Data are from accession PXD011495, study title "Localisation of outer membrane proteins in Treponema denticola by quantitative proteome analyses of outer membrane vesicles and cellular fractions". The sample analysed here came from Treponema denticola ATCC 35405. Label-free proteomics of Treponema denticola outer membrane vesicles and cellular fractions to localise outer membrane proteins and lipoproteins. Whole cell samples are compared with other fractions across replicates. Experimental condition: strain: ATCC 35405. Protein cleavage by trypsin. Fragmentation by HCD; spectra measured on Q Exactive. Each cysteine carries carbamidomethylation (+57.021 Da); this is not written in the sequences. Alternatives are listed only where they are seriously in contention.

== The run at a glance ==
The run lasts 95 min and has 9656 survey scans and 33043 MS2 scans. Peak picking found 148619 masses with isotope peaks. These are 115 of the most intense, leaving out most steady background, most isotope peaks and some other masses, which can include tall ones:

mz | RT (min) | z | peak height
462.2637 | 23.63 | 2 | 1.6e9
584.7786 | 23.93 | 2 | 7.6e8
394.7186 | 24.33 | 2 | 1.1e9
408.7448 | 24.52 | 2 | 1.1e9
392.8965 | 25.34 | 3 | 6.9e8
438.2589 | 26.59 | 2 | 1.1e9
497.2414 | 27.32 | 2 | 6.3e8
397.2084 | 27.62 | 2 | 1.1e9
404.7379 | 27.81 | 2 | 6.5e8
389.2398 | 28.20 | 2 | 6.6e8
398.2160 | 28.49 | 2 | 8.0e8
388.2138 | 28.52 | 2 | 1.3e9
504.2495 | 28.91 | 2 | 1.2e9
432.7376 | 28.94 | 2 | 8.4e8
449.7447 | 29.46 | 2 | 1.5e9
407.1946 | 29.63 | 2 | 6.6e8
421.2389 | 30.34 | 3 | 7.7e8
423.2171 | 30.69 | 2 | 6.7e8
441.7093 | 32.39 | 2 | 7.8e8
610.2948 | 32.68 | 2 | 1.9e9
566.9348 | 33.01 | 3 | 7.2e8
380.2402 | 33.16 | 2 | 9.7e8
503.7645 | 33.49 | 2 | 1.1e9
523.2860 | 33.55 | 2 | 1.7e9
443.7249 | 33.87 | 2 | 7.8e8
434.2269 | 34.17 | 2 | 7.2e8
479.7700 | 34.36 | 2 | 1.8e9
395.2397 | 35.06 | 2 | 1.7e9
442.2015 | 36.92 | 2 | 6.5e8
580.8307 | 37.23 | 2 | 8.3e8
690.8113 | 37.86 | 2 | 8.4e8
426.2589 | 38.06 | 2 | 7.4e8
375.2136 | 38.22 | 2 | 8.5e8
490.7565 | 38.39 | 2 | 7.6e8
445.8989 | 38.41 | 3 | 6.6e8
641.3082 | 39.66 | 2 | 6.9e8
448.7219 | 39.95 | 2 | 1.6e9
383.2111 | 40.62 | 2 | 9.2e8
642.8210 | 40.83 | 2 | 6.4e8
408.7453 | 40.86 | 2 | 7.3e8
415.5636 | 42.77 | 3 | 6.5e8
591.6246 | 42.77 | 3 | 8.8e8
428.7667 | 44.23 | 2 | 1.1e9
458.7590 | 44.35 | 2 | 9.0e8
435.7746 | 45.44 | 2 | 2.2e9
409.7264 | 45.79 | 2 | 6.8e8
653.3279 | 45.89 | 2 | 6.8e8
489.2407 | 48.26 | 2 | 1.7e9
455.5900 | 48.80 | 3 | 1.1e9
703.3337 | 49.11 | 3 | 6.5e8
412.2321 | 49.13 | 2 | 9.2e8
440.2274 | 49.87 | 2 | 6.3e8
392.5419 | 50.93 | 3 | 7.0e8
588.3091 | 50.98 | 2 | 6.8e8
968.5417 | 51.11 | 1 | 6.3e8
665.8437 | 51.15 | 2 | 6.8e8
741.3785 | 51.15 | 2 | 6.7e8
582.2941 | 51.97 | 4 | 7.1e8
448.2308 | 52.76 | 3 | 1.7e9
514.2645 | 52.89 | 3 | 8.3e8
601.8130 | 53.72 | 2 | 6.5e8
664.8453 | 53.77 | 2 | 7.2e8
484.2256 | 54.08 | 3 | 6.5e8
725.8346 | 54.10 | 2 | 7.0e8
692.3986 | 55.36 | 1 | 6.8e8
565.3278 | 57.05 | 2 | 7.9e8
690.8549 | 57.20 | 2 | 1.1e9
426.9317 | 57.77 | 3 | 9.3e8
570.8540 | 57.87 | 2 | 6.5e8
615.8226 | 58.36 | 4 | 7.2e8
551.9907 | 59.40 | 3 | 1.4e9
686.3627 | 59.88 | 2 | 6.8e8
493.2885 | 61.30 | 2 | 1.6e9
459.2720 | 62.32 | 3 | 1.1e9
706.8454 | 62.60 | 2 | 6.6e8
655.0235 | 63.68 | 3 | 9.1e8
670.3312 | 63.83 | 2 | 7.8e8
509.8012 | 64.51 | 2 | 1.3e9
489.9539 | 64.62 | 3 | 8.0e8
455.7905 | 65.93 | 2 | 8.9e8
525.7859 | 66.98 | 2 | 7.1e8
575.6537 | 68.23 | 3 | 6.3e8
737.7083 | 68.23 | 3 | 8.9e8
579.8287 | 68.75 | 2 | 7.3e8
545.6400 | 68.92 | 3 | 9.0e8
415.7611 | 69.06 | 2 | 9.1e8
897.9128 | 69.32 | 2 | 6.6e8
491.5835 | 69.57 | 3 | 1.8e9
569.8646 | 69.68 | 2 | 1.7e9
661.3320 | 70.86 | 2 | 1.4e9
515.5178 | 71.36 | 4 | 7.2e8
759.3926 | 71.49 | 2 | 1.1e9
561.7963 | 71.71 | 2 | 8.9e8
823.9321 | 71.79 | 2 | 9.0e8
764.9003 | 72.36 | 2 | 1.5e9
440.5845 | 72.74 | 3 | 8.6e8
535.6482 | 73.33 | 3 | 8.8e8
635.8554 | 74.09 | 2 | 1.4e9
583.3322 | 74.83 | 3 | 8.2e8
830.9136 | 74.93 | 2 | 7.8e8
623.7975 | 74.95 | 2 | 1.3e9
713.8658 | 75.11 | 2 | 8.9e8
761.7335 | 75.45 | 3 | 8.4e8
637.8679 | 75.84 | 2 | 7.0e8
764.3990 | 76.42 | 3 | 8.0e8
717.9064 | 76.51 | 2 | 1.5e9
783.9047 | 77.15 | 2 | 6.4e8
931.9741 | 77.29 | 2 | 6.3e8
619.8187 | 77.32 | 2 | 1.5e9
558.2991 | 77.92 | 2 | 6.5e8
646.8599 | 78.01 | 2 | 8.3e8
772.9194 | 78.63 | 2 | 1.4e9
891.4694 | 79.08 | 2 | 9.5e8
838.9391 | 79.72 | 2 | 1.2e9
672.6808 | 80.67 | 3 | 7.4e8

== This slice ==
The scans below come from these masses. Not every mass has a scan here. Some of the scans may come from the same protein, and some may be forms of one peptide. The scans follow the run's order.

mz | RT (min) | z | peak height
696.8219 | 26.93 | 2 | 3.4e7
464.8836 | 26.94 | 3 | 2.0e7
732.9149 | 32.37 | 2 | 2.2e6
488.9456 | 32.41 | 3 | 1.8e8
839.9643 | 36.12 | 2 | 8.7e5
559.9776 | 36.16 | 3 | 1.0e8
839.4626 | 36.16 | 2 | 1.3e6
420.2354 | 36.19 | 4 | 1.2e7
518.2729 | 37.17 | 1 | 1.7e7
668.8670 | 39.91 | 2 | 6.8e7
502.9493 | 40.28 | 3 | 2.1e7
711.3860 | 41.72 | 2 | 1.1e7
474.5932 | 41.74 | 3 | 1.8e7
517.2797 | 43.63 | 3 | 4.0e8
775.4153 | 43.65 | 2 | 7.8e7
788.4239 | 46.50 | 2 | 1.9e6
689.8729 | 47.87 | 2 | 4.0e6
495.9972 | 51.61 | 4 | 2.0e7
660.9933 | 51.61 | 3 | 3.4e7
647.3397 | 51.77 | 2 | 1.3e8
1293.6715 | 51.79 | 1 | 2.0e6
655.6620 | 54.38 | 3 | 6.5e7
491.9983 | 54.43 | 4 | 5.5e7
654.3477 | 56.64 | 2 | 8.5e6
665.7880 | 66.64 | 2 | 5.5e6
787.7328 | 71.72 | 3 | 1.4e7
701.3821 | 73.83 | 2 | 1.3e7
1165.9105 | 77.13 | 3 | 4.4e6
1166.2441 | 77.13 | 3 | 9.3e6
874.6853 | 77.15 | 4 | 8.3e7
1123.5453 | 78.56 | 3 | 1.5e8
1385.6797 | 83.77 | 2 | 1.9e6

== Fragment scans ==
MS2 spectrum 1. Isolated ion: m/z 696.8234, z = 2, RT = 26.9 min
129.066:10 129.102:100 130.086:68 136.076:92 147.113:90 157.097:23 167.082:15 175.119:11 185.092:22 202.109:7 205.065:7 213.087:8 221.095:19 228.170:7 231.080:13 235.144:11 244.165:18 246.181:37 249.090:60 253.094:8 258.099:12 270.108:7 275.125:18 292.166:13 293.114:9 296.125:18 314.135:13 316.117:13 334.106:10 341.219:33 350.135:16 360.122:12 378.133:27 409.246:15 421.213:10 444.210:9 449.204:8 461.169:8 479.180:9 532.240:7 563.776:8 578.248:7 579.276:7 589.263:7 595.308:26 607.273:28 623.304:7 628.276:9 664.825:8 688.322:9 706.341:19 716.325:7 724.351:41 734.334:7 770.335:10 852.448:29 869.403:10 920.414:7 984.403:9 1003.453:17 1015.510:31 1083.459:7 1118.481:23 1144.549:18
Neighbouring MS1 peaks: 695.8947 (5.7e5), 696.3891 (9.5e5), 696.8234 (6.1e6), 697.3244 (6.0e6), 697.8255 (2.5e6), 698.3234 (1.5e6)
Peaks accounted for: y1 +K 147.11, y2 +V 246.18, y3 +Y 409.25, y5 +GE 595.31, y6 +E 724.35, y7 +K 852.45, y8 +Y 1015.51, y9 +E 1144.55, y10++ +T 623.30, b2 +M(ox)T 249.09, b3 +E 378.13, b8 984.40, y1-H2O 129.10, y1-NH3 130.09, y2-H2O 228.17, y6-H2O 706.34, y9-H2O++ 563.78, b2-CH4SO 185.09, b2-H2O 231.08, b3-CH4SO 314.14, b3-H2O 360.12, b6-CH4SO 734.33, b9-CH4SO 1083.46, a2 221.10, a3 350.14, precursor-CH4SO++ 664.83, internal YK 292.17, internal EY 293.11, internal KEGE 444.21, internal GEYV 449.20, internal EGEY 479.18, Y immonium 136.08
Match: M(ox)TEYKEGEYVK
Posterior probability: 99%
Close rivals: none

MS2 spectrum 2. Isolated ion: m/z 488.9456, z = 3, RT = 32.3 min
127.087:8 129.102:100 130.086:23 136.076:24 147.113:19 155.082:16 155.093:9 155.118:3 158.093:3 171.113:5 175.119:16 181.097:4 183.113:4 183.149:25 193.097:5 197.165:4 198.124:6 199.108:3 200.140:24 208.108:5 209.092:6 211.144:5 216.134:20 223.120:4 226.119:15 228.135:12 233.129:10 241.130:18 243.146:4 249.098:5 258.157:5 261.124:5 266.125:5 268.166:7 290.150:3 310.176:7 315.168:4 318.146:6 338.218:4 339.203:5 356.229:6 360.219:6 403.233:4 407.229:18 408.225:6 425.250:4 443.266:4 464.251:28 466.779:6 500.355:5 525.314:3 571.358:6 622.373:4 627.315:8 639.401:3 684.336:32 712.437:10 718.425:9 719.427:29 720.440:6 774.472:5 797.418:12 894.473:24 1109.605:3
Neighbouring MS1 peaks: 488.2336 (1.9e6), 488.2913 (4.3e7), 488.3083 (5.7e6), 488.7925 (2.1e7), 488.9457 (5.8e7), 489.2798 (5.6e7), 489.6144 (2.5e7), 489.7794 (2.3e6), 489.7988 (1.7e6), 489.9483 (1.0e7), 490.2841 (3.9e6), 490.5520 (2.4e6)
Peaks accounted for: y1 +K 147.11, y2 +Y 310.18, y3 +P 407.23, y4 +G 464.25, y5 +Y 627.32, y6 +G 684.34, y7 +I 797.42, y8 +P 894.47, y10 +SK 1109.61, b2 +KN 243.15, b3 +I 356.23, b4 +S 443.27, b5 +K 571.36, y1-H2O 129.10, y1-NH3 130.09, b2-NH3 226.12, b3-H2O 338.22, b3-NH3 339.20, b4-H2O 425.25, internal PIG 268.17, internal NIS 315.17, internal YGP 318.15, Y immonium 136.08
Match: KNISKPIGYGPYK
Posterior probability: 99%
Close rivals: none

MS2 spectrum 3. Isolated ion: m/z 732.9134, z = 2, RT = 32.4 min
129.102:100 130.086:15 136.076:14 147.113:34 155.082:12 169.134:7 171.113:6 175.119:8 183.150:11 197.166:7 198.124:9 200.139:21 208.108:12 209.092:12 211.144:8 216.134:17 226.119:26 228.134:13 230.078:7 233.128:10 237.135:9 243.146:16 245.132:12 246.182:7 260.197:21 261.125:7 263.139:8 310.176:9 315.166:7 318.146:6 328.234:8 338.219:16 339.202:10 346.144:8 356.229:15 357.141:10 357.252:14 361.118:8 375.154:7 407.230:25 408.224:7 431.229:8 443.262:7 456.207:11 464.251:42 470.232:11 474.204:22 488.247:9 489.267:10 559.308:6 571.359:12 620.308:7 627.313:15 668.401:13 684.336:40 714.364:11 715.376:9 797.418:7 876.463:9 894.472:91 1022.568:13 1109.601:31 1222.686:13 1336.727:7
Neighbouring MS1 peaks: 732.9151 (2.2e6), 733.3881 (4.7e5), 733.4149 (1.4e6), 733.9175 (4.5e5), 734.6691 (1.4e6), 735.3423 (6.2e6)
The same neutral mass as scan 2, in a different charge state and at about the same time. The peaks in common include that scan's y2, y3, y4, y5, y6, y7, y8 and y10.
Peaks accounted for: y1 +K 147.11, y2 +Y 310.18, y3 +P 407.23, y4 +G 464.25, y5 +Y 627.31, y6 +G 684.34, y7 +I 797.42, y8 +P 894.47, y9 +K 1022.57, y10 +S 1109.60, y11 +I 1222.69, y12 +N 1336.73, b2 +KN 243.15, b3 +I 356.23, b4 +S 443.26, b5 +K 571.36, y1-H2O 129.10, y1-NH3 130.09, b2-NH3 226.12, b3-H2O 338.22, b3-NH3 339.20, a3 328.23, internal GP 155.08, internal IG 171.11, internal PI-CO 183.15, internal SK-H2O 198.12, internal NI-CO 200.14, internal PI 211.14, internal SK 216.13, internal NI 228.13, internal PY-CO 233.13, internal PY 261.13, internal NIS 315.17, internal YGP 318.15, internal PIGY 431.23, internal PIGYG 488.25, Y immonium 136.08
Match: KNISKPIGYGPYK
Posterior probability: 99%
Close rivals: none

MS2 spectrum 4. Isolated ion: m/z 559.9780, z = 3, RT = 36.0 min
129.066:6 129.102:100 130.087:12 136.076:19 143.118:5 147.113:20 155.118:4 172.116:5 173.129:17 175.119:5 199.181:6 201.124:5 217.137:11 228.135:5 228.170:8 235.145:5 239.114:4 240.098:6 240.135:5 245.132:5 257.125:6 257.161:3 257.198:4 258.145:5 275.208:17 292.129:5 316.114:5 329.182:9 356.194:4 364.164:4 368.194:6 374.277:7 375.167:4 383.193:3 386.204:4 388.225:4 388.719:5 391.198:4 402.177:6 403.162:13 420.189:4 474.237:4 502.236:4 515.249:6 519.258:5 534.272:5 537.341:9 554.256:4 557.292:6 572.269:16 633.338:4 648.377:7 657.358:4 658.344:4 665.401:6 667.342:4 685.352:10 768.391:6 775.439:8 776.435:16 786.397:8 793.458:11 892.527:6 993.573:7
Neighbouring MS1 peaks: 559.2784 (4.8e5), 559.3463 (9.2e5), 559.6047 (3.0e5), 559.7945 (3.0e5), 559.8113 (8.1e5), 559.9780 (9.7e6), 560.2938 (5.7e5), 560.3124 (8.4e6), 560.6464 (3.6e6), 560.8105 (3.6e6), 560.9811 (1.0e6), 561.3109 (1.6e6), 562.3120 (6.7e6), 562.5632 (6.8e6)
Peaks accounted for: y1 +K 147.11, y2 +K 275.21, y3 +V 374.28, y4 +Y 537.34, y5 +Q 665.40, y6 +Q 793.46, y7 +V 892.53, y8 +T 993.57, y13++ 775.44, b2 +GA 129.07, b3 +K 257.16, b4 +E 386.20, b5 +E 515.25, b6 +G 572.27, b7 +I 685.35, b8 +T 786.40, y1-H2O 129.10, y1-NH3 130.09, y2-H2O 257.20, y5-NH3 648.38, y6-NH3 776.44, y6-NH3++ 388.72, b3-NH3 240.14, b4-H2O 368.19, b6-H2O 554.26, b7-H2O 667.34, b8-H2O 768.39, a7 657.36, internal TV-CO 173.13, internal TV 201.12, internal VQ 228.14, internal VK 228.17, internal QQ 257.13, internal KE 258.15, internal QY 292.13, internal EEG 316.11, internal AKE 329.18, internal VQQ 356.19, internal QYV 391.20, internal QQY 420.19, internal VQQY 519.26, Y immonium 136.08
Match: GAKEEGITVQQYVKK
Posterior probability: 99%
Close rivals: none

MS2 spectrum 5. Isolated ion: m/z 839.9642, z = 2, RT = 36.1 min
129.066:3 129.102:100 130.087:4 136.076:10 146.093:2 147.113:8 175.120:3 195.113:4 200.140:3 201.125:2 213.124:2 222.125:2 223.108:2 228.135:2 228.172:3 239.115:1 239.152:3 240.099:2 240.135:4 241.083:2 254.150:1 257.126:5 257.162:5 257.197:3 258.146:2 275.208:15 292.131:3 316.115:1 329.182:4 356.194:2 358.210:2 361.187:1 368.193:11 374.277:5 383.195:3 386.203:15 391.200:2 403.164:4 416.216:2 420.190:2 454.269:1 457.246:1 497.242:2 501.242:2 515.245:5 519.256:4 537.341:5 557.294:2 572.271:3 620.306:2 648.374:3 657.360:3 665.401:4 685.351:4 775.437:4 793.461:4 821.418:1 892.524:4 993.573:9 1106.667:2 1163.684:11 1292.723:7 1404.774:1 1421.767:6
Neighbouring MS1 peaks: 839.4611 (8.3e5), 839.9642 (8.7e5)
Peaks accounted for: y1 +K 147.11, y2 +K 275.21, y3 +V 374.28, y4 +Y 537.34, y5 +Q 665.40, y6 +Q 793.46, y7 +V 892.52, y8 +T 993.57, y9 +I 1106.67, y10 +G 1163.68, y11 +E 1292.72, y12 +E 1421.77, y13++ +K 775.44, b2 +GA 129.07, b3 +K 257.16, b4 +E 386.20, b5 +E 515.25, b6 +G 572.27, b7 +I 685.35, y1-H2O 129.10, y1-NH3 130.09, y2-H2O 257.20, y5-NH3 648.37, b3-H2O 239.15, b3-NH3 240.14, b4-H2O 368.19, b5-H2O 497.24, a4 358.21, a7 657.36, internal AK 200.14, internal TV 201.13, internal VQ 228.14, internal VK 228.17, internal QQ 257.13, internal KE 258.15, internal QY 292.13, internal EEG 316.12, internal AKE 329.18, internal VQQ 356.19, internal QYV 391.20, internal QQY 420.19, internal VQQY 519.26, Y immonium 136.08
Match: GAKEEGITVQQYVKK isolated at M+1
Posterior probability: 99%
Close rivals: none

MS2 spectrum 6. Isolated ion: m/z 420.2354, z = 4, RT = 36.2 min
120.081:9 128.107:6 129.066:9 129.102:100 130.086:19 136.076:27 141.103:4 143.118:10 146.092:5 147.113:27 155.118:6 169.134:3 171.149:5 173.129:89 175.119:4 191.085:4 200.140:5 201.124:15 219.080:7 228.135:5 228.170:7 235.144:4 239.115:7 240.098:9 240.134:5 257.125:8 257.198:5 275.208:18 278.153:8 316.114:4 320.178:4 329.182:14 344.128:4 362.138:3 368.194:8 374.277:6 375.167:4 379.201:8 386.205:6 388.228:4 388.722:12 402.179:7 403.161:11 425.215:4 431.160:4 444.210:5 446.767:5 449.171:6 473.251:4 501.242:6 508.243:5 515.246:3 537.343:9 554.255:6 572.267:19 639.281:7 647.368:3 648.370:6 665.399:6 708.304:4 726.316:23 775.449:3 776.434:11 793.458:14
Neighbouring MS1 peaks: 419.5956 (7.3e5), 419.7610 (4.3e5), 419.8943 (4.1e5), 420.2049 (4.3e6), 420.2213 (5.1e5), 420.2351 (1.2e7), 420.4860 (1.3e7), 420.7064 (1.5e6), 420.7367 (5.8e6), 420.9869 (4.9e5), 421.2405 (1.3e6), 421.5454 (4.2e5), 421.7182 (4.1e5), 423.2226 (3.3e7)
The same neutral mass as scan 4, in a different charge state and at about the same time. The peaks in common include that scan's b5, b6, y1, y2, y3, y4, y5 and y6.
Peaks accounted for: y1 +K 147.11, y2 +K 275.21, y3 +V 374.28, y4 +Y 537.34, y5 +Q 665.40, y6 +Q 793.46, y7++ +V 446.77, b2 +GA 129.07, b4 +KE 386.21, b5 +E 515.25, b6 +G 572.27, y1-H2O 129.10, y1-NH3 130.09, y2-H2O 257.20, y5-NH3 648.37, y6-NH3 776.43, y6-NH3++ 388.72, b3-NH3 240.13, b3-H2O++ 120.08, b4-H2O 368.19, b6-H2O 554.26, internal EEG 316.11, internal AKE 329.18, internal KEEG 444.21, Y immonium 136.08
Match: GAKEEGITVQQYVKK
Posterior probability: 99%
Close rivals: none

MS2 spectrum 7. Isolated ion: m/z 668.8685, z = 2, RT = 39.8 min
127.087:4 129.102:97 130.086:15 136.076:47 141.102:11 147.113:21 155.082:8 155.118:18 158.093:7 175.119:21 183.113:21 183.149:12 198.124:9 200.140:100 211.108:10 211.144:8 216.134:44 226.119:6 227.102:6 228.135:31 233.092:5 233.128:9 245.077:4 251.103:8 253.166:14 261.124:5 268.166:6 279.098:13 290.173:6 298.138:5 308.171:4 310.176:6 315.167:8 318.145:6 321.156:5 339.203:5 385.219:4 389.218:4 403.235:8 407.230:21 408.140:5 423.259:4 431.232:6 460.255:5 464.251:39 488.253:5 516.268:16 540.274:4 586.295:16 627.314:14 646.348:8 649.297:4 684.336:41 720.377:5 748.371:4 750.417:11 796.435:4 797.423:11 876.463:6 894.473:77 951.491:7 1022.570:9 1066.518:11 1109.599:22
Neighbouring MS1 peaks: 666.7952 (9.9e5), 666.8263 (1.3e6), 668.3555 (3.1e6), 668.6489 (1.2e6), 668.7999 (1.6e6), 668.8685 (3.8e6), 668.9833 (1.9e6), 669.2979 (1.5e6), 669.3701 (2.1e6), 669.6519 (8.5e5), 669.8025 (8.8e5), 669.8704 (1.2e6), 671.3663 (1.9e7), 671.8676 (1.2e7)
Compared with scan 3, this peptide measures about 128.09 Da lighter. The peaks in common include that scan's y3, y4, y5, y6, y7, y8, y9 and y10. Shifted by that mass: that scan's b3 to 228.14 (b2 here), b4 to 315.17 (b3 here).
Peaks accounted for: y1 +K 147.11, y2 +Y 310.18, y3 +P 407.23, y4 +G 464.25, y5 +Y 627.31, y6 +G 684.34, y7 +I 797.42, y8 +P 894.47, y9 +K 1022.57, y10 +S 1109.60, b2 +NI 228.14, b3 +S 315.17, y1-H2O 129.10, y1-NH3 130.09, y3-H2O 389.22, b2-NH3 211.11, b3-NH3 298.14, a2 200.14, internal GP-CO 127.09, internal GP 155.08, internal PI-CO 183.15, internal SK-H2O 198.12, internal PI 211.14, internal SK 216.13, internal PY-CO 233.13, internal PY 261.12, internal PIG 268.17, internal YGP 318.15, internal PIGY 431.23, internal PIGYG 488.25, Y immonium 136.08
Match: NISKPIGYGPYK
Posterior probability: 99%
Close rivals: none

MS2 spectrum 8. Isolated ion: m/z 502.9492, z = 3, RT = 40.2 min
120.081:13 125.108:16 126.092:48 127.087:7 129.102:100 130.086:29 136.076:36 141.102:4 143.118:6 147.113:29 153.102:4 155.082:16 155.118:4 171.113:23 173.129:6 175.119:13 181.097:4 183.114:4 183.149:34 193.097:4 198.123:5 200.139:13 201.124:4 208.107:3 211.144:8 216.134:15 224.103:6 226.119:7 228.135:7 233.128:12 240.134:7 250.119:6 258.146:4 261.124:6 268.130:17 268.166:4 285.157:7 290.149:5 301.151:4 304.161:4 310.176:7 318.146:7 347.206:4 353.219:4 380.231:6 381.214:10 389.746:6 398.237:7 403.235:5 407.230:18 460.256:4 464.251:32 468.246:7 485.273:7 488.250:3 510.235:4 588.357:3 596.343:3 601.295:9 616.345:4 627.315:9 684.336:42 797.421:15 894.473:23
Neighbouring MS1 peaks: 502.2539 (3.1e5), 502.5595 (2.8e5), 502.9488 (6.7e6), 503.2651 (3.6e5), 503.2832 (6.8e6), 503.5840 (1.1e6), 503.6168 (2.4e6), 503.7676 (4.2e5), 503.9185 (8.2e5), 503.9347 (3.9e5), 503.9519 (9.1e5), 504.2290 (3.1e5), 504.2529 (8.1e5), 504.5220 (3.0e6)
Compared with scan 2, the neutral mass is about 42.01 Da heavier. Shared peaks include scan 2's y1, y2, y3, y4, y5, y6, y7 and y8. Shifted by that mass: scan 2's b2 to 285.16, b3 to 398.24, b4 to 485.27.
Peaks accounted for: y1 +K 147.11, y2 +Y 310.18, y3 +P 407.23, y4 +G 464.25, y5 +Y 627.32, y6 +G 684.34, y7 +I 797.42, y8 +P 894.47, b1 +(ac)-K 171.11, b2 +N 285.16, b3 +I 398.24, b4 +S 485.27, y1-H2O 129.10, y1-NH3 130.09, b2-NH3 268.13, b3-H2O 380.23, b3-NH3 381.21, b4-NH3 468.25, b5-NH3 596.34, a1 143.12, internal GP-CO 127.09, internal GP 155.08, internal IS-CO 173.13, internal IS-H2O 183.11, internal PI-CO 183.15, internal SK-H2O 198.12, internal NI-CO 200.14, internal IS 201.12, internal PI 211.14, internal SK 216.13, internal NI 228.14, internal PY-CO 233.13, internal PY 261.12, internal PIG 268.17, internal YGP 318.15, internal PIGYG 488.25, Y immonium 136.08
Match: (ac)-KNISKPIGYGPYK
Posterior probability: 90%
Close rivals: none

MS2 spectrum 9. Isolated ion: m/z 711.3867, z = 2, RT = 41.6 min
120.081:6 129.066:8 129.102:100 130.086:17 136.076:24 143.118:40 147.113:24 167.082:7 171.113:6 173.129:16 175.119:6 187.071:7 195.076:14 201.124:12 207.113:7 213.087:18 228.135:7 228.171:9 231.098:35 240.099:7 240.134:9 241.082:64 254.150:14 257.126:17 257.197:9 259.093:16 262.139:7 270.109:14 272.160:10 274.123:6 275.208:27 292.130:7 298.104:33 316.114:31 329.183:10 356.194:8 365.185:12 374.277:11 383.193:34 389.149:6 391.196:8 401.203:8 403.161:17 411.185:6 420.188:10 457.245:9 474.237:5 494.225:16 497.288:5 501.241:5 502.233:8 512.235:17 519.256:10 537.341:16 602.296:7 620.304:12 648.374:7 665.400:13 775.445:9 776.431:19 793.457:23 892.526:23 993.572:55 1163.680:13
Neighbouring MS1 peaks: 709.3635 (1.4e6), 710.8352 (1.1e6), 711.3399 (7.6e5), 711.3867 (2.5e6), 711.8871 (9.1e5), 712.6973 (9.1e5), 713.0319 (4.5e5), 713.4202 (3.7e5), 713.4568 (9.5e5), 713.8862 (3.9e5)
Relative to scan 4, the neutral mass is about 256.15 Da lighter. Recurring here: scan 4's y1, y2, y3, y4, y5, y6, y7 and y8. Shifted by that mass: that scan's b5 to 259.09 (b2 here), b6 to 316.11 (b3 here).
Peaks accounted for: y1 +K 147.11, y2 +K 275.21, y3 +V 374.28, y4 +Y 537.34, y5 +Q 665.40, y6 +Q 793.46, y7 +V 892.53, y8 +T 993.57, y8++ 497.29, y10 +GI 1163.68, b2 +EE 259.09, b3 +G 316.11, y1-H2O 129.10, y1-NH3 130.09, y2-H2O 257.20, y5-NH3 648.37, y6-NH3 776.43, b2-H2O 241.08, b3-H2O 298.10, b4-H2O 411.19, b5-H2O 512.24, a2 231.10, internal GI-CO 143.12, internal GI 171.11, internal TV-CO 173.13, internal EG 187.07, internal TV 201.12, internal VQ 228.14, internal VK 228.17, internal GIT-H2O 254.15, internal QQ 257.13, internal GIT 272.16, internal QY 292.13, internal TVQ 329.18, internal VQQ 356.19, internal QYV 391.20, internal EGIT 401.20, internal QQY 420.19, internal VQQY 519.26, Y immonium 136.08
Match: EEGITVQQYVKK
Posterior probability: 99%
Close rivals: none

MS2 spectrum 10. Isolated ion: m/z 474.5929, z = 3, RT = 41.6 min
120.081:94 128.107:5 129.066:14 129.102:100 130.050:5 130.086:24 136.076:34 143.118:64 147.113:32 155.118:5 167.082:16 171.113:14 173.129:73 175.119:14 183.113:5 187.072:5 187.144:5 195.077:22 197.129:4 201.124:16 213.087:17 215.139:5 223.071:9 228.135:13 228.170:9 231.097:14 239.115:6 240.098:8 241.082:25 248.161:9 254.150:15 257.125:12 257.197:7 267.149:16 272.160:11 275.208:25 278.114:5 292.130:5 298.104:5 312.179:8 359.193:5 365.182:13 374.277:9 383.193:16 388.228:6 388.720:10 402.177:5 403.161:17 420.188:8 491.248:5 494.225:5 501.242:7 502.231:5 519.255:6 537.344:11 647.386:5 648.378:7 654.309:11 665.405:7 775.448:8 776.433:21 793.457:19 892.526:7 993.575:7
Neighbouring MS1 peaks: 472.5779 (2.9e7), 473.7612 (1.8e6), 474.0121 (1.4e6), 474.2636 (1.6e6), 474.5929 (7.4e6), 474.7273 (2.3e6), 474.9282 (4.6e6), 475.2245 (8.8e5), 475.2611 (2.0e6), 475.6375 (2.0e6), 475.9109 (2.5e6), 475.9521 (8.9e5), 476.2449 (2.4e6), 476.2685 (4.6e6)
The same neutral mass as scan 9, in a different charge state and at about the same time. Recurring here: scan 9's y1, y2, y3, y4, y5, y6, y7 and y8.
Peaks accounted for: y1 +K 147.11, y2 +K 275.21, y3 +V 374.28, y4 +Y 537.34, y5 +Q 665.41, y6 +Q 793.46, y7 +V 892.53, y8 +T 993.58, y1-H2O 129.10, y1-NH3 130.09, y2-H2O 257.20, y5-NH3 648.38, y6-NH3 776.43, y6-NH3++ 388.72, b2-H2O 241.08, b3-H2O 298.10, a2 231.10, internal GIT-H2O 254.15, internal GIT 272.16, internal QQY 420.19, internal VQQY 519.26, Y immonium 136.08
Match: EEGITVQQYVKK
Posterior probability: 99%
Close rivals: none

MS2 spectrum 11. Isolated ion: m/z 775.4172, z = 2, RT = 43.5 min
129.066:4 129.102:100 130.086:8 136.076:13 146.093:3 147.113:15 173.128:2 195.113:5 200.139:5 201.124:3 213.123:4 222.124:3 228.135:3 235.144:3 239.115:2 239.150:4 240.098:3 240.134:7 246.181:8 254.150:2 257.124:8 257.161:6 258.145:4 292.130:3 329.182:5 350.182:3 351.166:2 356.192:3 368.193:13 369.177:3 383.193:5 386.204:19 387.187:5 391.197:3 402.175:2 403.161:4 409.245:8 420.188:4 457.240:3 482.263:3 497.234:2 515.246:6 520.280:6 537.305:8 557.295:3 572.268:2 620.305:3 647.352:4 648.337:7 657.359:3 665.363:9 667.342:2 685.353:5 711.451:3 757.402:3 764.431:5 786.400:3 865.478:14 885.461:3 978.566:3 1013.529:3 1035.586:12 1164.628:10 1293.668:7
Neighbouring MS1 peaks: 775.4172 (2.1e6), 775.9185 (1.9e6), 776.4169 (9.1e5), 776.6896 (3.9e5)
Relative to scan 4, the neutral mass is about 128.09 Da lighter. Recurring here: that scan's b2, b3, b4, b5, b6, b7, b8 and y1. Moved by the same mass: that scan's y3 to 246.18 (y2 here), y4 to 409.25 (y3 here), y5 to 537.31 (y4 here), y6 to 665.36 (y5 here), y7 to 764.43 (y6 here).
Peaks accounted for: y1 +K 147.11, y2 +V 246.18, y3 +Y 409.25, y4 +Q 537.31, y5 +Q 665.36, y6 +V 764.43, y7 +T 865.48, y8 +I 978.57, y9 +G 1035.59, y10 +E 1164.63, y11 +E 1293.67, b2 +GA 129.07, b3 +K 257.16, b4 +E 386.20, b5 +E 515.25, b6 +G 572.27, b7 +I 685.35, b8 +T 786.40, b9 +V 885.46, b10 +Q 1013.53, y1-H2O 129.10, y1-NH3 130.09, y4-NH3 520.28, y5-NH3 648.34, b3-H2O 239.15, b3-NH3 240.13, b4-H2O 368.19, b4-NH3 369.18, b5-H2O 497.23, b7-H2O 667.34, a7 657.36, internal TV-CO 173.13, internal AK 200.14, internal TV 201.12, internal VQ 228.14, internal QQ 257.12, internal KE 258.15, internal QY 292.13, internal AKE 329.18, internal VQQ 356.19, internal KEE 387.19, internal QYV 391.20, internal QQY 420.19, internal TVQQ 457.24, Y immonium 136.08
Match: GAKEEGITVQQYVK
Posterior probability: 99%
Close rivals: none

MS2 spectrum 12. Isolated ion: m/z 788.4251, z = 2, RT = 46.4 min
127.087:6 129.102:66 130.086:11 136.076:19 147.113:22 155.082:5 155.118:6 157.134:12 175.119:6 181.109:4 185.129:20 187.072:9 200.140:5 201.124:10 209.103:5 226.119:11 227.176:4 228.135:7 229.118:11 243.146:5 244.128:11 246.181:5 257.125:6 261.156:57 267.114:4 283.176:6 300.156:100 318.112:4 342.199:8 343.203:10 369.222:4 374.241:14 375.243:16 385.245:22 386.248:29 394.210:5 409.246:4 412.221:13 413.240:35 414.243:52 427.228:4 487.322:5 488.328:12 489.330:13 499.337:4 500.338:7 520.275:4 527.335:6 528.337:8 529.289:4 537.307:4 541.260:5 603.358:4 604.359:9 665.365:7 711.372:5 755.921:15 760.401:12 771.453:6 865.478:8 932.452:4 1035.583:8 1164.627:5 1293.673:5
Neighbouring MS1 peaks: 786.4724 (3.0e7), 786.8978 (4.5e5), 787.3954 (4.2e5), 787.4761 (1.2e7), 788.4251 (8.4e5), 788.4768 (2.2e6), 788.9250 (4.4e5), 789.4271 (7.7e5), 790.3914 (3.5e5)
Against scan 11, the neutral mass is about 26.02 Da heavier. Recurring here: that scan's y2, y3, y4, y5, y7, y9, y10 and y11. Moved by the same mass: that scan's b2 to 155.08, b3 to 283.18, b4 to 412.22, b5 to 541.26, b7 to 711.37.
Peaks accounted for: y1 +K 147.11, y2 +V 246.18, y3 +Y 409.25, y4 +Q 537.31, y5 +Q 665.37, y7 +TV 865.48, y9 +GI 1035.58, y10 +E 1164.63, y11 +E 1293.67, b2 +(+26)-GA 155.08, b3 +K 283.18, b4 +E 412.22, b5 +E 541.26, b7 +GI 711.37, b10++ +TVQ 520.28, y1-H2O 129.10, y1-NH3 130.09, b4-H2O 394.21, a2 127.09, Y immonium 136.08
Match: (+26)-GAKEEGITVQQYVK
Posterior probability: 85%
Close rivals: none

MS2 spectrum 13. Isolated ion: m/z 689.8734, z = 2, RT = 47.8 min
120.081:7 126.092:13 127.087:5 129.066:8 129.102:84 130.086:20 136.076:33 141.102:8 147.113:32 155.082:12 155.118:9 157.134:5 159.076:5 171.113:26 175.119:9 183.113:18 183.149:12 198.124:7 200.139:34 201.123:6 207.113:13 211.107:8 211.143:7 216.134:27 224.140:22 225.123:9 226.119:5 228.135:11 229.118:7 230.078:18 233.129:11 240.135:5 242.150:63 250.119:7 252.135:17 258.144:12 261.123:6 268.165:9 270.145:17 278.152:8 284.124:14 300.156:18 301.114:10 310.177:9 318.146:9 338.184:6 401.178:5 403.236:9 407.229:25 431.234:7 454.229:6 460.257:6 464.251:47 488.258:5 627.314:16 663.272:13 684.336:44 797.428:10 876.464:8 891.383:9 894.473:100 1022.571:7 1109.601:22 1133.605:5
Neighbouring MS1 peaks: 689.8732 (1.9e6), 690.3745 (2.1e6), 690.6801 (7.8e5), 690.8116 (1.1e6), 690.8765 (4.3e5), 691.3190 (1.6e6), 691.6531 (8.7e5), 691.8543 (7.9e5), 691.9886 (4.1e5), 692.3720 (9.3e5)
Against scan 7, the neutral mass is about 42.01 Da heavier. The peaks in common include scan 7's y3, y4, y5, y6, y7, y8, y9 and y10. Moved by the same mass: scan 7's b2 to 270.15.
Peaks accounted for: y1 +K 147.11, y2 +Y 310.18, y3 +P 407.23, y4 +G 464.25, y5 +Y 627.31, y6 +G 684.34, y7 +I 797.43, y8 +P 894.47, y9 +K 1022.57, y10 +S 1109.60, b2 +(ac)-NI 270.15, y1-H2O 129.10, y1-NH3 130.09, b2-H2O 252.14, a1 129.07, a2 242.15, internal GP-CO 127.09, internal GP 155.08, internal IG 171.11, internal IS-H2O 183.11, internal PI-CO 183.15, internal SK-H2O 198.12, internal IS 201.12, internal PI 211.14, internal SK 216.13, internal PY-CO 233.13, internal PY 261.12, internal PIG 268.17, internal YGP 318.15, Y immonium 136.08
Match: (ac)-NISKPIGYGPYK
Posterior probability: 90%
Close rivals: none

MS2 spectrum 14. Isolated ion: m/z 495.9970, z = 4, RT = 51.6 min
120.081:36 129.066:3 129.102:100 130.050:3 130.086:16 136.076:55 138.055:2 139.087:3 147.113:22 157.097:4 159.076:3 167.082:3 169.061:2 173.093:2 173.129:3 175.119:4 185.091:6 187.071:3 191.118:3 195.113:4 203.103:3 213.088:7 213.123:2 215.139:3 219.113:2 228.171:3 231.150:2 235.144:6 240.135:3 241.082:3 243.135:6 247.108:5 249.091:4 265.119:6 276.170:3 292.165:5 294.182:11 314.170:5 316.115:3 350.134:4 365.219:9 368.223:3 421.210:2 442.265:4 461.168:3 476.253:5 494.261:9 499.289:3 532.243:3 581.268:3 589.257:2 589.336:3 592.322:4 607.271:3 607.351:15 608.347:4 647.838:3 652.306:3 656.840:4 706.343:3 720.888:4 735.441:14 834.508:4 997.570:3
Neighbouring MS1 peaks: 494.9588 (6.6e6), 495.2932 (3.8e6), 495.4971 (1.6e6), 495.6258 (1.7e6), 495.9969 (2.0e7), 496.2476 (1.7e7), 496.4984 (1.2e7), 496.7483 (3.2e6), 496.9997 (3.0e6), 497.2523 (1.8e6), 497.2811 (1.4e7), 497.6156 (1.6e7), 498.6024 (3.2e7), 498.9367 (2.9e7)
Relative to scan 1, the neutral mass is about 588.33 Da heavier. Recurring here: scan 1's b2 and y1. Shifted by that mass: scan 1's y2 to 834.51 (y7 here), y3 to 997.57 (y8 here).
Peaks accounted for: y1 +K 147.11, y2 +F 294.18, y3 +A 365.22, y4 +E 494.26, y5 +L 607.35, y6 +K 735.44, y6++ 368.22, y7 +V 834.51, y8 +Y 997.57, y8++ 499.29, y10++ +GE 592.32, y11++ +E 656.84, y12++ +K 720.89, b2 +M(ox)T 249.09, y1-H2O 129.10, y1-NH3 130.09, y2-H2O 276.17, y4-H2O 476.25, y5-H2O 589.34, y11-H2O++ 647.84, b2-CH4SO 185.09, a3 350.13, internal EG-CO 159.08, internal EG-H2O 169.06, internal EG 187.07, internal AF-CO 191.12, internal LE-CO 215.14, internal AF 219.11, internal VK 228.17, internal LE 243.14, internal YK 292.17, internal LEA 314.17, internal EGE 316.12, internal EYK 421.21, internal KLEA 442.27, F immonium 120.08, Y immonium 136.08
Match: M(ox)TEYKEGEYVKLEAFK
Posterior probability: 99%
Close rivals: none

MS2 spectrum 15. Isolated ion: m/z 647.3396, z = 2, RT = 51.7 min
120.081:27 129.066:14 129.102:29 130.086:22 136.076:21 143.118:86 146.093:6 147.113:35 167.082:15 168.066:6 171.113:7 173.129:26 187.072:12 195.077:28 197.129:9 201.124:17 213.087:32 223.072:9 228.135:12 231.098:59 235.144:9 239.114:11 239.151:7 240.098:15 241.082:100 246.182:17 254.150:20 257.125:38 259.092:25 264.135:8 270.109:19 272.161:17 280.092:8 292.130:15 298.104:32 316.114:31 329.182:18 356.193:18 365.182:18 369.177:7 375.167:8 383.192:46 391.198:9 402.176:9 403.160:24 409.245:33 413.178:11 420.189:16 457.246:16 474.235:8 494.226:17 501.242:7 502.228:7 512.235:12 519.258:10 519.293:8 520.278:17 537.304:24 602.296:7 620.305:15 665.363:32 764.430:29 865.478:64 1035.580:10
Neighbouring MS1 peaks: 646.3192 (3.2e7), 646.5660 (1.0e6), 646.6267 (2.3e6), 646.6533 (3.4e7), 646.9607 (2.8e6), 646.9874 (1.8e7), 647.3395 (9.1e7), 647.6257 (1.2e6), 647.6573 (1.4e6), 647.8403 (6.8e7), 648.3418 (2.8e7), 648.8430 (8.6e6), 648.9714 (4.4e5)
Compared with scan 10, the neutral mass is about 128.09 Da lighter. The peaks in common include scan 10's y1. Moved by the same mass: that scan's y3 to 246.18 (y2 here), y4 to 409.25 (y3 here), y5 to 537.30 (y4 here), y6 to 665.36 (y5 here), y7 to 764.43 (y6 here).
Peaks accounted for: y1 +K 147.11, y2 +V 246.18, y3 +Y 409.25, y4 +Q 537.30, y5 +Q 665.36, y6 +V 764.43, y7 +T 865.48, y9 +GI 1035.58, b2 +EE 259.09, b3 +G 316.11, y1-H2O 129.10, y1-NH3 130.09, y4-H2O 519.29, y4-NH3 520.28, b2-H2O 241.08, b3-H2O 298.10, b5-H2O 512.24, a2 231.10, internal GI-CO 143.12, internal GI 171.11, internal TV-CO 173.13, internal EG 187.07, internal TV 201.12, internal VQ 228.14, internal GIT-H2O 254.15, internal QQ 257.13, internal QY-CO 264.14, internal GIT 272.16, internal QY 292.13, internal TVQ 329.18, internal VQQ 356.19, internal QYV 391.20, internal QQY 420.19, internal VQQY 519.26, Y immonium 136.08
Match: EEGITVQQYVK
Posterior probability: 99%
Close rivals: none

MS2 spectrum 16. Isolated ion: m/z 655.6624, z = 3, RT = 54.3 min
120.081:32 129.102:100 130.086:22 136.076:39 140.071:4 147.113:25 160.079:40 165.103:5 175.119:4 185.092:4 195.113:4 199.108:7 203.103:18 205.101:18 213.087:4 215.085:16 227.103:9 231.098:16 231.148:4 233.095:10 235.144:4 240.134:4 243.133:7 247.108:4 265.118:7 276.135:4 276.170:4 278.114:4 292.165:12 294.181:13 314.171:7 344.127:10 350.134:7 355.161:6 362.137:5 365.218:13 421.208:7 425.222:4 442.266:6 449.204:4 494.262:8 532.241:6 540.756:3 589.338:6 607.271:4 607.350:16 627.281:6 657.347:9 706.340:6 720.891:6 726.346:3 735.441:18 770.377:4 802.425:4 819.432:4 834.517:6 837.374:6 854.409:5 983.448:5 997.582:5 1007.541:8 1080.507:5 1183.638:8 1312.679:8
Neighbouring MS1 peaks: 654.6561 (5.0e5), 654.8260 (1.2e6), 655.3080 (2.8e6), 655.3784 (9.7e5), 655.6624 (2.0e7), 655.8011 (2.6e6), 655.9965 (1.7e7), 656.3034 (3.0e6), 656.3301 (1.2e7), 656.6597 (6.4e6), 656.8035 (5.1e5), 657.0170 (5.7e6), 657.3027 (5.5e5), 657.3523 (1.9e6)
Relative to scan 14, the neutral mass is about 15.99 Da lighter. Shared peaks include scan 14's y2, y3, y4, y5, y6, y7, y8 and y12++. Moved by the same mass: that scan's b2 to 233.10.
Peaks accounted for: y1 +K 147.11, y2 +F 294.18, y3 +A 365.22, y4 +E 494.26, y5 +L 607.35, y6 +K 735.44, y7 +V 834.52, y8 +Y 997.58, y10 +GE 1183.64, y11 +E 1312.68, y12++ +K 720.89, y13++ +Y 802.43, b2 +MT 233.10, b3 +E 362.14, y1-H2O 129.10, y1-NH3 130.09, y2-H2O 276.17, y5-H2O 589.34, b2-H2O 215.09, b3-H2O 344.13, a2 205.10, internal TE-CO 203.10, internal TE-H2O 213.09, internal TE 231.10, internal LE 243.13, internal YK 292.17, internal LEA 314.17, internal GEY 350.13, internal EYK 421.21, internal KLEA 442.27, internal GEYV 449.20, F immonium 120.08, Y immonium 136.08
Match: MTEYKEGEYVKLEAFK
Posterior probability: 99%
Close rivals: none

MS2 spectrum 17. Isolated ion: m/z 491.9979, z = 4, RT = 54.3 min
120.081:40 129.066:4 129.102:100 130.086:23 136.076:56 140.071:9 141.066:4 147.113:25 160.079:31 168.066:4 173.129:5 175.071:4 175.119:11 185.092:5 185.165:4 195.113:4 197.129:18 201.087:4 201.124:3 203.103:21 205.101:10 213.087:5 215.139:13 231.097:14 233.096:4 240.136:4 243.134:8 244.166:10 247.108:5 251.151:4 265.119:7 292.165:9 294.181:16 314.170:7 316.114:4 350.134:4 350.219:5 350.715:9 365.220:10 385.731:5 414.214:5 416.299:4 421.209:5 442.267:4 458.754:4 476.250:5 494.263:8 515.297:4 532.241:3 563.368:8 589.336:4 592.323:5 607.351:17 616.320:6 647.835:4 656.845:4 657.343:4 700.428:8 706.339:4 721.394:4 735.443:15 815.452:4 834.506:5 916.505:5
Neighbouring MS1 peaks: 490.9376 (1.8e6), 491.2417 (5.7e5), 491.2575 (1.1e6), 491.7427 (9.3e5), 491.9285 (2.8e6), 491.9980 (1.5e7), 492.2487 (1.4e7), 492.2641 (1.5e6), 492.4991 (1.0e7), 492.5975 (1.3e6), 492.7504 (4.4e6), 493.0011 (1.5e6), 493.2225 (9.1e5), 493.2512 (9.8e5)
Same neutral mass as scan 16, in a different charge state and at about the same time. The peaks in common include scan 16's b2, y1, y2, y3, y4, y5, y6 and y7.
Peaks accounted for: y1 +K 147.11, y2 +F 294.18, y3 +A 365.22, y4 +E 494.26, y5 +L 607.35, y6 +K 735.44, y7 +V 834.51, y10++ +GEY 592.32, y11++ +E 656.85, b2 +MT 233.10, y1-H2O 129.10, y1-NH3 130.09, y4-H2O 476.25, y5-H2O 589.34, y11-H2O++ 647.84, a2 205.10, internal LEA 314.17, internal EGE 316.11, internal GEY 350.13, internal EYK 421.21, internal KLEA 442.27, F immonium 120.08, Y immonium 136.08, y11++ 13C 657.34
Match: MTEYKEGEYVKLEAFK
Posterior probability: 99%
Close rivals: none

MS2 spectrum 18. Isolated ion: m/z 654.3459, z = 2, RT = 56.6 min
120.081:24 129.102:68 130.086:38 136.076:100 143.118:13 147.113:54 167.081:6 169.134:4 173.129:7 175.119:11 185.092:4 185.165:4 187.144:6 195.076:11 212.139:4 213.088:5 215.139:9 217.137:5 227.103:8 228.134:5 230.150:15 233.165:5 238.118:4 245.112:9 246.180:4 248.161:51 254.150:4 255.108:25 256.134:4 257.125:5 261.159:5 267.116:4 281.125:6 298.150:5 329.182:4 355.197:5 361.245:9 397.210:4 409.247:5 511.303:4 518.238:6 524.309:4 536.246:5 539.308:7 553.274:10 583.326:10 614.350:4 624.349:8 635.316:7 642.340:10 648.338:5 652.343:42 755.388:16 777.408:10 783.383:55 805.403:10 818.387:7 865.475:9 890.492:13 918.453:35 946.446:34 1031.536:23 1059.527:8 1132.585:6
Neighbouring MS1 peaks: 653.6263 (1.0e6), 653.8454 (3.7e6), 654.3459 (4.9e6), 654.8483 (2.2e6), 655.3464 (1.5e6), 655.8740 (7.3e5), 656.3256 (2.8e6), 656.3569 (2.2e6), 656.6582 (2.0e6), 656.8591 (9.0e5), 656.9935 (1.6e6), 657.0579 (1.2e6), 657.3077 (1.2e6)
Peaks accounted for: y1 +K 147.11, y2 +V 246.18, y3 +Y 409.25, y7 865.48, y1-H2O 129.10, y1-NH3 130.09, y5-NH3 648.34, a2 245.11, internal TVQ 329.18, Y immonium 136.08
Match: E(me)EGITVQQYVK
Posterior probability: 15%
Close rivals: EE(me)GITVQQYVK - 15%
The site of the modification is ambiguous.

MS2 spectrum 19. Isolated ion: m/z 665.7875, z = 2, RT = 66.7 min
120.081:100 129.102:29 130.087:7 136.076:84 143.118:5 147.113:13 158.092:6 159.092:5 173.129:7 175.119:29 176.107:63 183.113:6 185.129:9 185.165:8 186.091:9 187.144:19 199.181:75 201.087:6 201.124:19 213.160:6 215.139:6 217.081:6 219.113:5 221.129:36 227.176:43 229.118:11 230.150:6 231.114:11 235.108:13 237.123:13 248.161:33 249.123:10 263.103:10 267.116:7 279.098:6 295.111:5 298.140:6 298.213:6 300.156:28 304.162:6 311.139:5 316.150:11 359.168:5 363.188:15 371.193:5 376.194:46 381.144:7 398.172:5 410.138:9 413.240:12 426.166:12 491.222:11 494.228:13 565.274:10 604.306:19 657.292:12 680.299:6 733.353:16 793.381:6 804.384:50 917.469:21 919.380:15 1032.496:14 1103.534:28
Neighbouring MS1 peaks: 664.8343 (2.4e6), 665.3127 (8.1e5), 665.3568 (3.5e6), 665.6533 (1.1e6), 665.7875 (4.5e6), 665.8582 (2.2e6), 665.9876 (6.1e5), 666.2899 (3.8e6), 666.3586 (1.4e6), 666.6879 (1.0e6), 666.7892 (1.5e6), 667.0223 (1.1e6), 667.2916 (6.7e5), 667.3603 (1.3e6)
Peaks accounted for: y1 +K 147.11, y2 +T 248.16, y3 +D 363.19, y4 +M 494.23, y5 +Y 657.29, y7 +DF 919.38, b2 +FT 249.12, y1-H2O 129.10, y1-NH3 130.09, y2-H2O 230.15, b2-H2O 231.11, a2 221.13, internal YMD 410.14, internal YDF 426.17, F immonium 120.08, Y immonium 136.08
Match: FTYDFYMDTK
Posterior probability: 99%
Close rivals: none

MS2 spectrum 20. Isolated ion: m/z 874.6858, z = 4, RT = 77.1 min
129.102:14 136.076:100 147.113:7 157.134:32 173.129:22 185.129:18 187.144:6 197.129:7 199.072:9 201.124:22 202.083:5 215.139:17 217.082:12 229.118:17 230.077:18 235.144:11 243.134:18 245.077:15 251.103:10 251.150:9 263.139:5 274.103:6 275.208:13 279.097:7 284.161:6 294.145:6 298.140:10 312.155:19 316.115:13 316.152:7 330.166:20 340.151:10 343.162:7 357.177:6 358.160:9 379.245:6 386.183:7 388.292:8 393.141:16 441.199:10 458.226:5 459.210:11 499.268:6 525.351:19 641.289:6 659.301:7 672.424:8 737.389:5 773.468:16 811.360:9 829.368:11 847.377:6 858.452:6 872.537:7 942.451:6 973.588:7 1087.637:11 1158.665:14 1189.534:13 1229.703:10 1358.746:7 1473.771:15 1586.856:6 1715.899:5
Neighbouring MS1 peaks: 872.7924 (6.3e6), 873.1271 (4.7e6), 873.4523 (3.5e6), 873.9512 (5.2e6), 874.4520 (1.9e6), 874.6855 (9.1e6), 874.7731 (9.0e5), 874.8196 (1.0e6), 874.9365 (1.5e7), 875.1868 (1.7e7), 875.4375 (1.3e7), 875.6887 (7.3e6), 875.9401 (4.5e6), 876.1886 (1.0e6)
Peaks accounted for: y1 +K 147.11, y2 +K 275.21, y3 +L 388.29, y4 +H 525.35, y5 +F 672.42, y6 +T 773.47, y7 +V 872.54, y8 +T 973.59, y9 +N 1087.64, y10 +A 1158.67, y11 +A 1229.70, y12 +E 1358.75, y13 +D 1473.77, y13++ 737.39, y14 +I 1586.86, y15 +E 1715.90, y15++ 858.45, b2 +AL 185.13, b4 +GD 357.18, b5 +T 458.23, b8 +GGS 659.30, b10 +ST 847.38, b13 +IND 1189.53, y1-H2O 129.10, b8-H2O 641.29, b10-H2O 829.37, b11-H2O 942.45, a2 157.13, internal SI-CO 173.13, internal TI-CO 187.14, internal TI-H2O 197.13, internal DT-H2O 199.07, internal SI 201.12, internal GGS 202.08, internal TI 215.14, internal DT 217.08, internal VE 229.12, internal ND 230.08, internal YV-CO 235.14, internal IE 243.13, internal DE 245.08, internal DY-CO 251.10, internal HL 251.15, internal YV 263.14, internal GDT 274.10, internal DY 279.10, internal VES-H2O 298.14, internal ESI-H2O 312.16, internal DEA 316.12, internal VES 316.15, internal ESI 330.17, internal EID-H2O 340.15, internal IND 343.16, internal EID 358.16, internal HLK 379.25, internal TFH 386.18, internal NDY 393.14, internal ESIE 459.21, internal TFHL 499.27, Y immonium 136.08
Match: ALGDTGGSSTINDYVESIEIDEAANTVTFHLKK
Posterior probability: 99%
Close rivals: none

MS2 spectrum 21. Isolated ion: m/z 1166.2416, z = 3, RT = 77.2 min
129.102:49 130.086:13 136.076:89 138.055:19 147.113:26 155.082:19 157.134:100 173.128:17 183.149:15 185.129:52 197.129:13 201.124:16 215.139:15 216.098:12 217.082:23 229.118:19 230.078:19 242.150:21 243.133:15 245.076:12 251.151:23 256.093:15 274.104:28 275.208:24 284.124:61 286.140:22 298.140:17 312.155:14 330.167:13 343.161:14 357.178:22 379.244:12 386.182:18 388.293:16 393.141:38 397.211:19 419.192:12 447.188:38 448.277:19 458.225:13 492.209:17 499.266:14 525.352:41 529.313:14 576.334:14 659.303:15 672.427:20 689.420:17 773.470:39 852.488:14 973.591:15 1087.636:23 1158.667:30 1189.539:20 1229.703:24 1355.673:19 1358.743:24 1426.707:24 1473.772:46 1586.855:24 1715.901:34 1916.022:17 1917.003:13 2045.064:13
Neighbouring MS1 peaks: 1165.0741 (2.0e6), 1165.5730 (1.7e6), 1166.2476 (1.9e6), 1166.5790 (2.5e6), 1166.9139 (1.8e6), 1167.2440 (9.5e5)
Peaks accounted for: y1 +K 147.11, y2 +K 275.21, y3 +L 388.29, y4 +H 525.35, y5 +F 672.43, y6 +T 773.47, y8 +TV 973.59, y9 +N 1087.64, y10 +A 1158.67, y11 +A 1229.70, y12 +E 1358.74, y13 +D 1473.77, y14 +I 1586.86, y15 +E 1715.90, y17 +SI 1916.02, y18 +E 2045.06, b2 +AL 185.13, b3 +G 242.15, b4 +D 357.18, b5 +T 458.23, b8 +GGS 659.30, b13 1189.54, y1-H2O 129.10, y1-NH3 130.09, a2 157.13, internal SI-CO 173.13, internal TI-H2O 197.13, internal SI 201.12, internal TI 215.14, internal NT 216.10, internal DT 217.08, internal VE 229.12, internal ND 230.08, internal IE 243.13, internal DE 245.08, internal HL 251.15, internal GDT-H2O 256.09, internal GDT 274.10, internal LGD 286.14, internal ESI-H2O 312.16, internal ESI 330.17, internal IND 343.16, internal HLK 379.24, internal TFH 386.18, internal NDY 393.14, internal NDYV 492.21, internal TFHL 499.27, Y immonium 136.08
Match: ALGDTGGSSTINDYVESIEIDEAANTVTFHLKK isolated at M+1
Posterior probability: 95%
Close rivals: none

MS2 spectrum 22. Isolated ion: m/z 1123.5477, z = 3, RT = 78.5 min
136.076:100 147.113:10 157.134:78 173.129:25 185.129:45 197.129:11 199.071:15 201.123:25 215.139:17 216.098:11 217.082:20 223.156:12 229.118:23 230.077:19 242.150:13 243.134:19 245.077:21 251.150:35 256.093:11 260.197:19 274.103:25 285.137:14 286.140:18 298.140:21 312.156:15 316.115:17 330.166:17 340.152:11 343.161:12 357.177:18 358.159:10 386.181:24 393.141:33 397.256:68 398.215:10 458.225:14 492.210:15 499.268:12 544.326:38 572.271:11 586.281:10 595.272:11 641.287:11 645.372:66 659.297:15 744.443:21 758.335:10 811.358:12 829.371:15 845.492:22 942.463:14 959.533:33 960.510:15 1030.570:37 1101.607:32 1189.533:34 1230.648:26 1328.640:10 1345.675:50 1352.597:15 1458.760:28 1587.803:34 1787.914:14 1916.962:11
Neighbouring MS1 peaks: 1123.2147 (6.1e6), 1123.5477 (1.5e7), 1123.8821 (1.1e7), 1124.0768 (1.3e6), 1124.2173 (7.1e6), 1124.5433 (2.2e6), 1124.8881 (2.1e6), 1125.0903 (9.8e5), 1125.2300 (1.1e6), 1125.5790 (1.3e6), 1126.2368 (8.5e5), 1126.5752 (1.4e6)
Peaks accounted for: y1 +K 147.11, y2 +L 260.20, y3 +H 397.26, y4 +F 544.33, y5 +T 645.37, y6 +V 744.44, y7 +T 845.49, y8 +N 959.53, y9 +A 1030.57, y10 +A 1101.61, y11 +E 1230.65, y12 +D 1345.68, y13 +I 1458.76, y14 +E 1587.80, y16 +SI 1787.91, y17 +E 1916.96, b2 +AL 185.13, b3 +G 242.15, b4 +D 357.18, b5 +T 458.23, b7 +GG 572.27, b8 +S 659.30, b13 1189.53, b14 +Y 1352.60, y12-NH3 1328.64, b8-H2O 641.29, b10-H2O 829.37, a2 157.13, internal SI-CO 173.13, internal TI-H2O 197.13, internal DT-H2O 199.07, internal SI 201.12, internal TI 215.14, internal NT 216.10, internal DT 217.08, internal HL-CO 223.16, internal VE 229.12, internal ND 230.08, internal IE 243.13, internal DE 245.08, internal HL 251.15, internal GDT-H2O 256.09, internal GDT 274.10, internal FH 285.14, internal LGD 286.14, internal ESI-H2O 312.16, internal DEA 316.12, internal ESI 330.17, internal EID-H2O 340.15, internal IND 343.16, internal EID 358.16, internal TFH 386.18, internal NDY 393.14, internal NDYV 492.21, internal TFHL 499.27, Y immonium 136.08
Match: ALGDTGGSSTINDYVESIEIDEAANTVTFHLK isolated at M+1
Posterior probability: 99%
Close rivals: none

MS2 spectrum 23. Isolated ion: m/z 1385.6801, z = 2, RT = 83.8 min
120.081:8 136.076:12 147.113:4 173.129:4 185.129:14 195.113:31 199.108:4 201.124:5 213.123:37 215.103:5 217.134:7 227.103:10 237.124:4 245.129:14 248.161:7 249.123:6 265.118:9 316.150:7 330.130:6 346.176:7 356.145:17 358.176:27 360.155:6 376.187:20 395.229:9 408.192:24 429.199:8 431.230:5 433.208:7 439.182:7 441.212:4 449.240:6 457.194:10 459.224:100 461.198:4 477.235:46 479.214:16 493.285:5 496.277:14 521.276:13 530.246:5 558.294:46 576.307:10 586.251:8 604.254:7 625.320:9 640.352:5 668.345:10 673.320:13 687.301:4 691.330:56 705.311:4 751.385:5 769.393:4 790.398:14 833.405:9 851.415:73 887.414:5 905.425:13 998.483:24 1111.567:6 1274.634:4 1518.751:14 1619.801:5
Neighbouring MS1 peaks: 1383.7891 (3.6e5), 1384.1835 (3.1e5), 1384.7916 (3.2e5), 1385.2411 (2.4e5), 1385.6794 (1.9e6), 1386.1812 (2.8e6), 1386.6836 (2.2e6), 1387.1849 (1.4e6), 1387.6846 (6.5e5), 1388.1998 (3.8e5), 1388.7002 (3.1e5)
Peaks accounted for: y1 +K 147.11, y2 +T 248.16, y3 +F 395.23, y4 +T 496.28, y5 +E 625.32, y7 +PE 851.42, y8 +F 998.48, y9 +L 1111.57, y10 +Y 1274.63, y12 +PF 1518.75, y13 +T 1619.80, b2 +(+26)-VS 213.12, b3 +Y 376.19, b4 +T 477.24, b5 +V 576.31, b6 +D 691.33, b7 +V 790.40, b8 +D 905.43, y7-H2O 833.41, b2-H2O 195.11, b3-H2O 358.18, b4-H2O 459.22, b5-H2O 558.29, b6-H2O 673.32, b8-H2O 887.41, a2 185.13, a4 449.24, internal TV-CO 173.13, internal TP 199.11, internal TV 201.12, internal VD 215.10, internal PF-CO 217.13, internal PE 227.10, internal YT-CO 237.12, internal PF 245.13, internal FT 249.12, internal YT 265.12, internal TVD 316.15, internal DVD 330.13, internal FTP 346.18, internal PEE 356.15, internal PFY 408.19, internal VDVD 429.20, internal PEET 457.19, internal YTVD 479.21, internal PFYL 521.28, internal PFYLF 668.35, internal PEETFT 705.31, F immonium 120.08, Y immonium 136.08
Match: (+26)-VSYTVDVDVFTPFYLFPEETFTK
Posterior probability: 90%
Close rivals: none

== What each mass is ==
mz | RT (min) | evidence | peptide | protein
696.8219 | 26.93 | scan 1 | M(ox)TEYKEGEYVK | oppA
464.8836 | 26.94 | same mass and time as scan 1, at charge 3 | M(ox)TEYKEGEYVK | oppA
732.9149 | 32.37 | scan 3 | KNISKPIGYGPYK | oppA
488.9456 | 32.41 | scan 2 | KNISKPIGYGPYK | oppA
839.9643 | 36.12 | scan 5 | GAKEEGITVQQYVKK isolated at M+1 | oppA
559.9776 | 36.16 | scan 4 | GAKEEGITVQQYVKK | oppA
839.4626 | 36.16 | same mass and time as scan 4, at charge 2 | GAKEEGITVQQYVKK | oppA
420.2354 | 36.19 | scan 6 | GAKEEGITVQQYVKK | oppA
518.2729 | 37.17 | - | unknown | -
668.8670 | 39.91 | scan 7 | NISKPIGYGPYK | oppA
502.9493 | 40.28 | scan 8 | (ac)-KNISKPIGYGPYK | oppA
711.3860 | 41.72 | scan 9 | EEGITVQQYVKK | oppA
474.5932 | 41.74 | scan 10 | EEGITVQQYVKK | oppA
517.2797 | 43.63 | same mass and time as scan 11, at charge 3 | GAKEEGITVQQYVK | oppA
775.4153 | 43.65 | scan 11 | GAKEEGITVQQYVK | oppA
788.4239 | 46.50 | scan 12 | (+26)-GAKEEGITVQQYVK | oppA
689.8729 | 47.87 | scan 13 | (ac)-NISKPIGYGPYK | oppA
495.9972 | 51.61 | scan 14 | M(ox)TEYKEGEYVKLEAFK | oppA
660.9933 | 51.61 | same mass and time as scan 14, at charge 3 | M(ox)TEYKEGEYVKLEAFK | oppA
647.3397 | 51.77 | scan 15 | EEGITVQQYVK | oppA
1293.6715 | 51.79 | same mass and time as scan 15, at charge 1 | EEGITVQQYVK | oppA
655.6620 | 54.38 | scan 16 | MTEYKEGEYVKLEAFK | oppA
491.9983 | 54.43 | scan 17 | MTEYKEGEYVKLEAFK | oppA
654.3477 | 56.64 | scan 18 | E(me)EGITVQQYVK (only a guess) | oppA, if the peptide is right
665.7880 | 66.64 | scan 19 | FTYDFYMDTK | oppA
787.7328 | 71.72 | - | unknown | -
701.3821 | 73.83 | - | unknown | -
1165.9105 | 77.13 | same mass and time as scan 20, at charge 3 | ALGDTGGSSTINDYVESIEIDEAANTVTFHLKK | oppA
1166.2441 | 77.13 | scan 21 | ALGDTGGSSTINDYVESIEIDEAANTVTFHLKK isolated at M+1 | oppA
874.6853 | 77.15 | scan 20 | ALGDTGGSSTINDYVESIEIDEAANTVTFHLKK | oppA
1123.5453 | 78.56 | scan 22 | ALGDTGGSSTINDYVESIEIDEAANTVTFHLK isolated at M+1 | oppA
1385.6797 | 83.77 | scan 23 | (+26)-VSYTVDVDVFTPFYLFPEETFTK | oppA

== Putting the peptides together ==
- Scans 1, 2, 3, 4, 5, 6, 7, 8, 9, 10, 11, 12, 13, 14, 15, 16, 17, 19, 20, 21, 22 and 23: 12 peptides of Peptide ABC transporter, peptide-binding protein OppA (oppA, Q73NT1). These scans cover residues 117-225 of its 591 residues. Scan 18 may belong here too.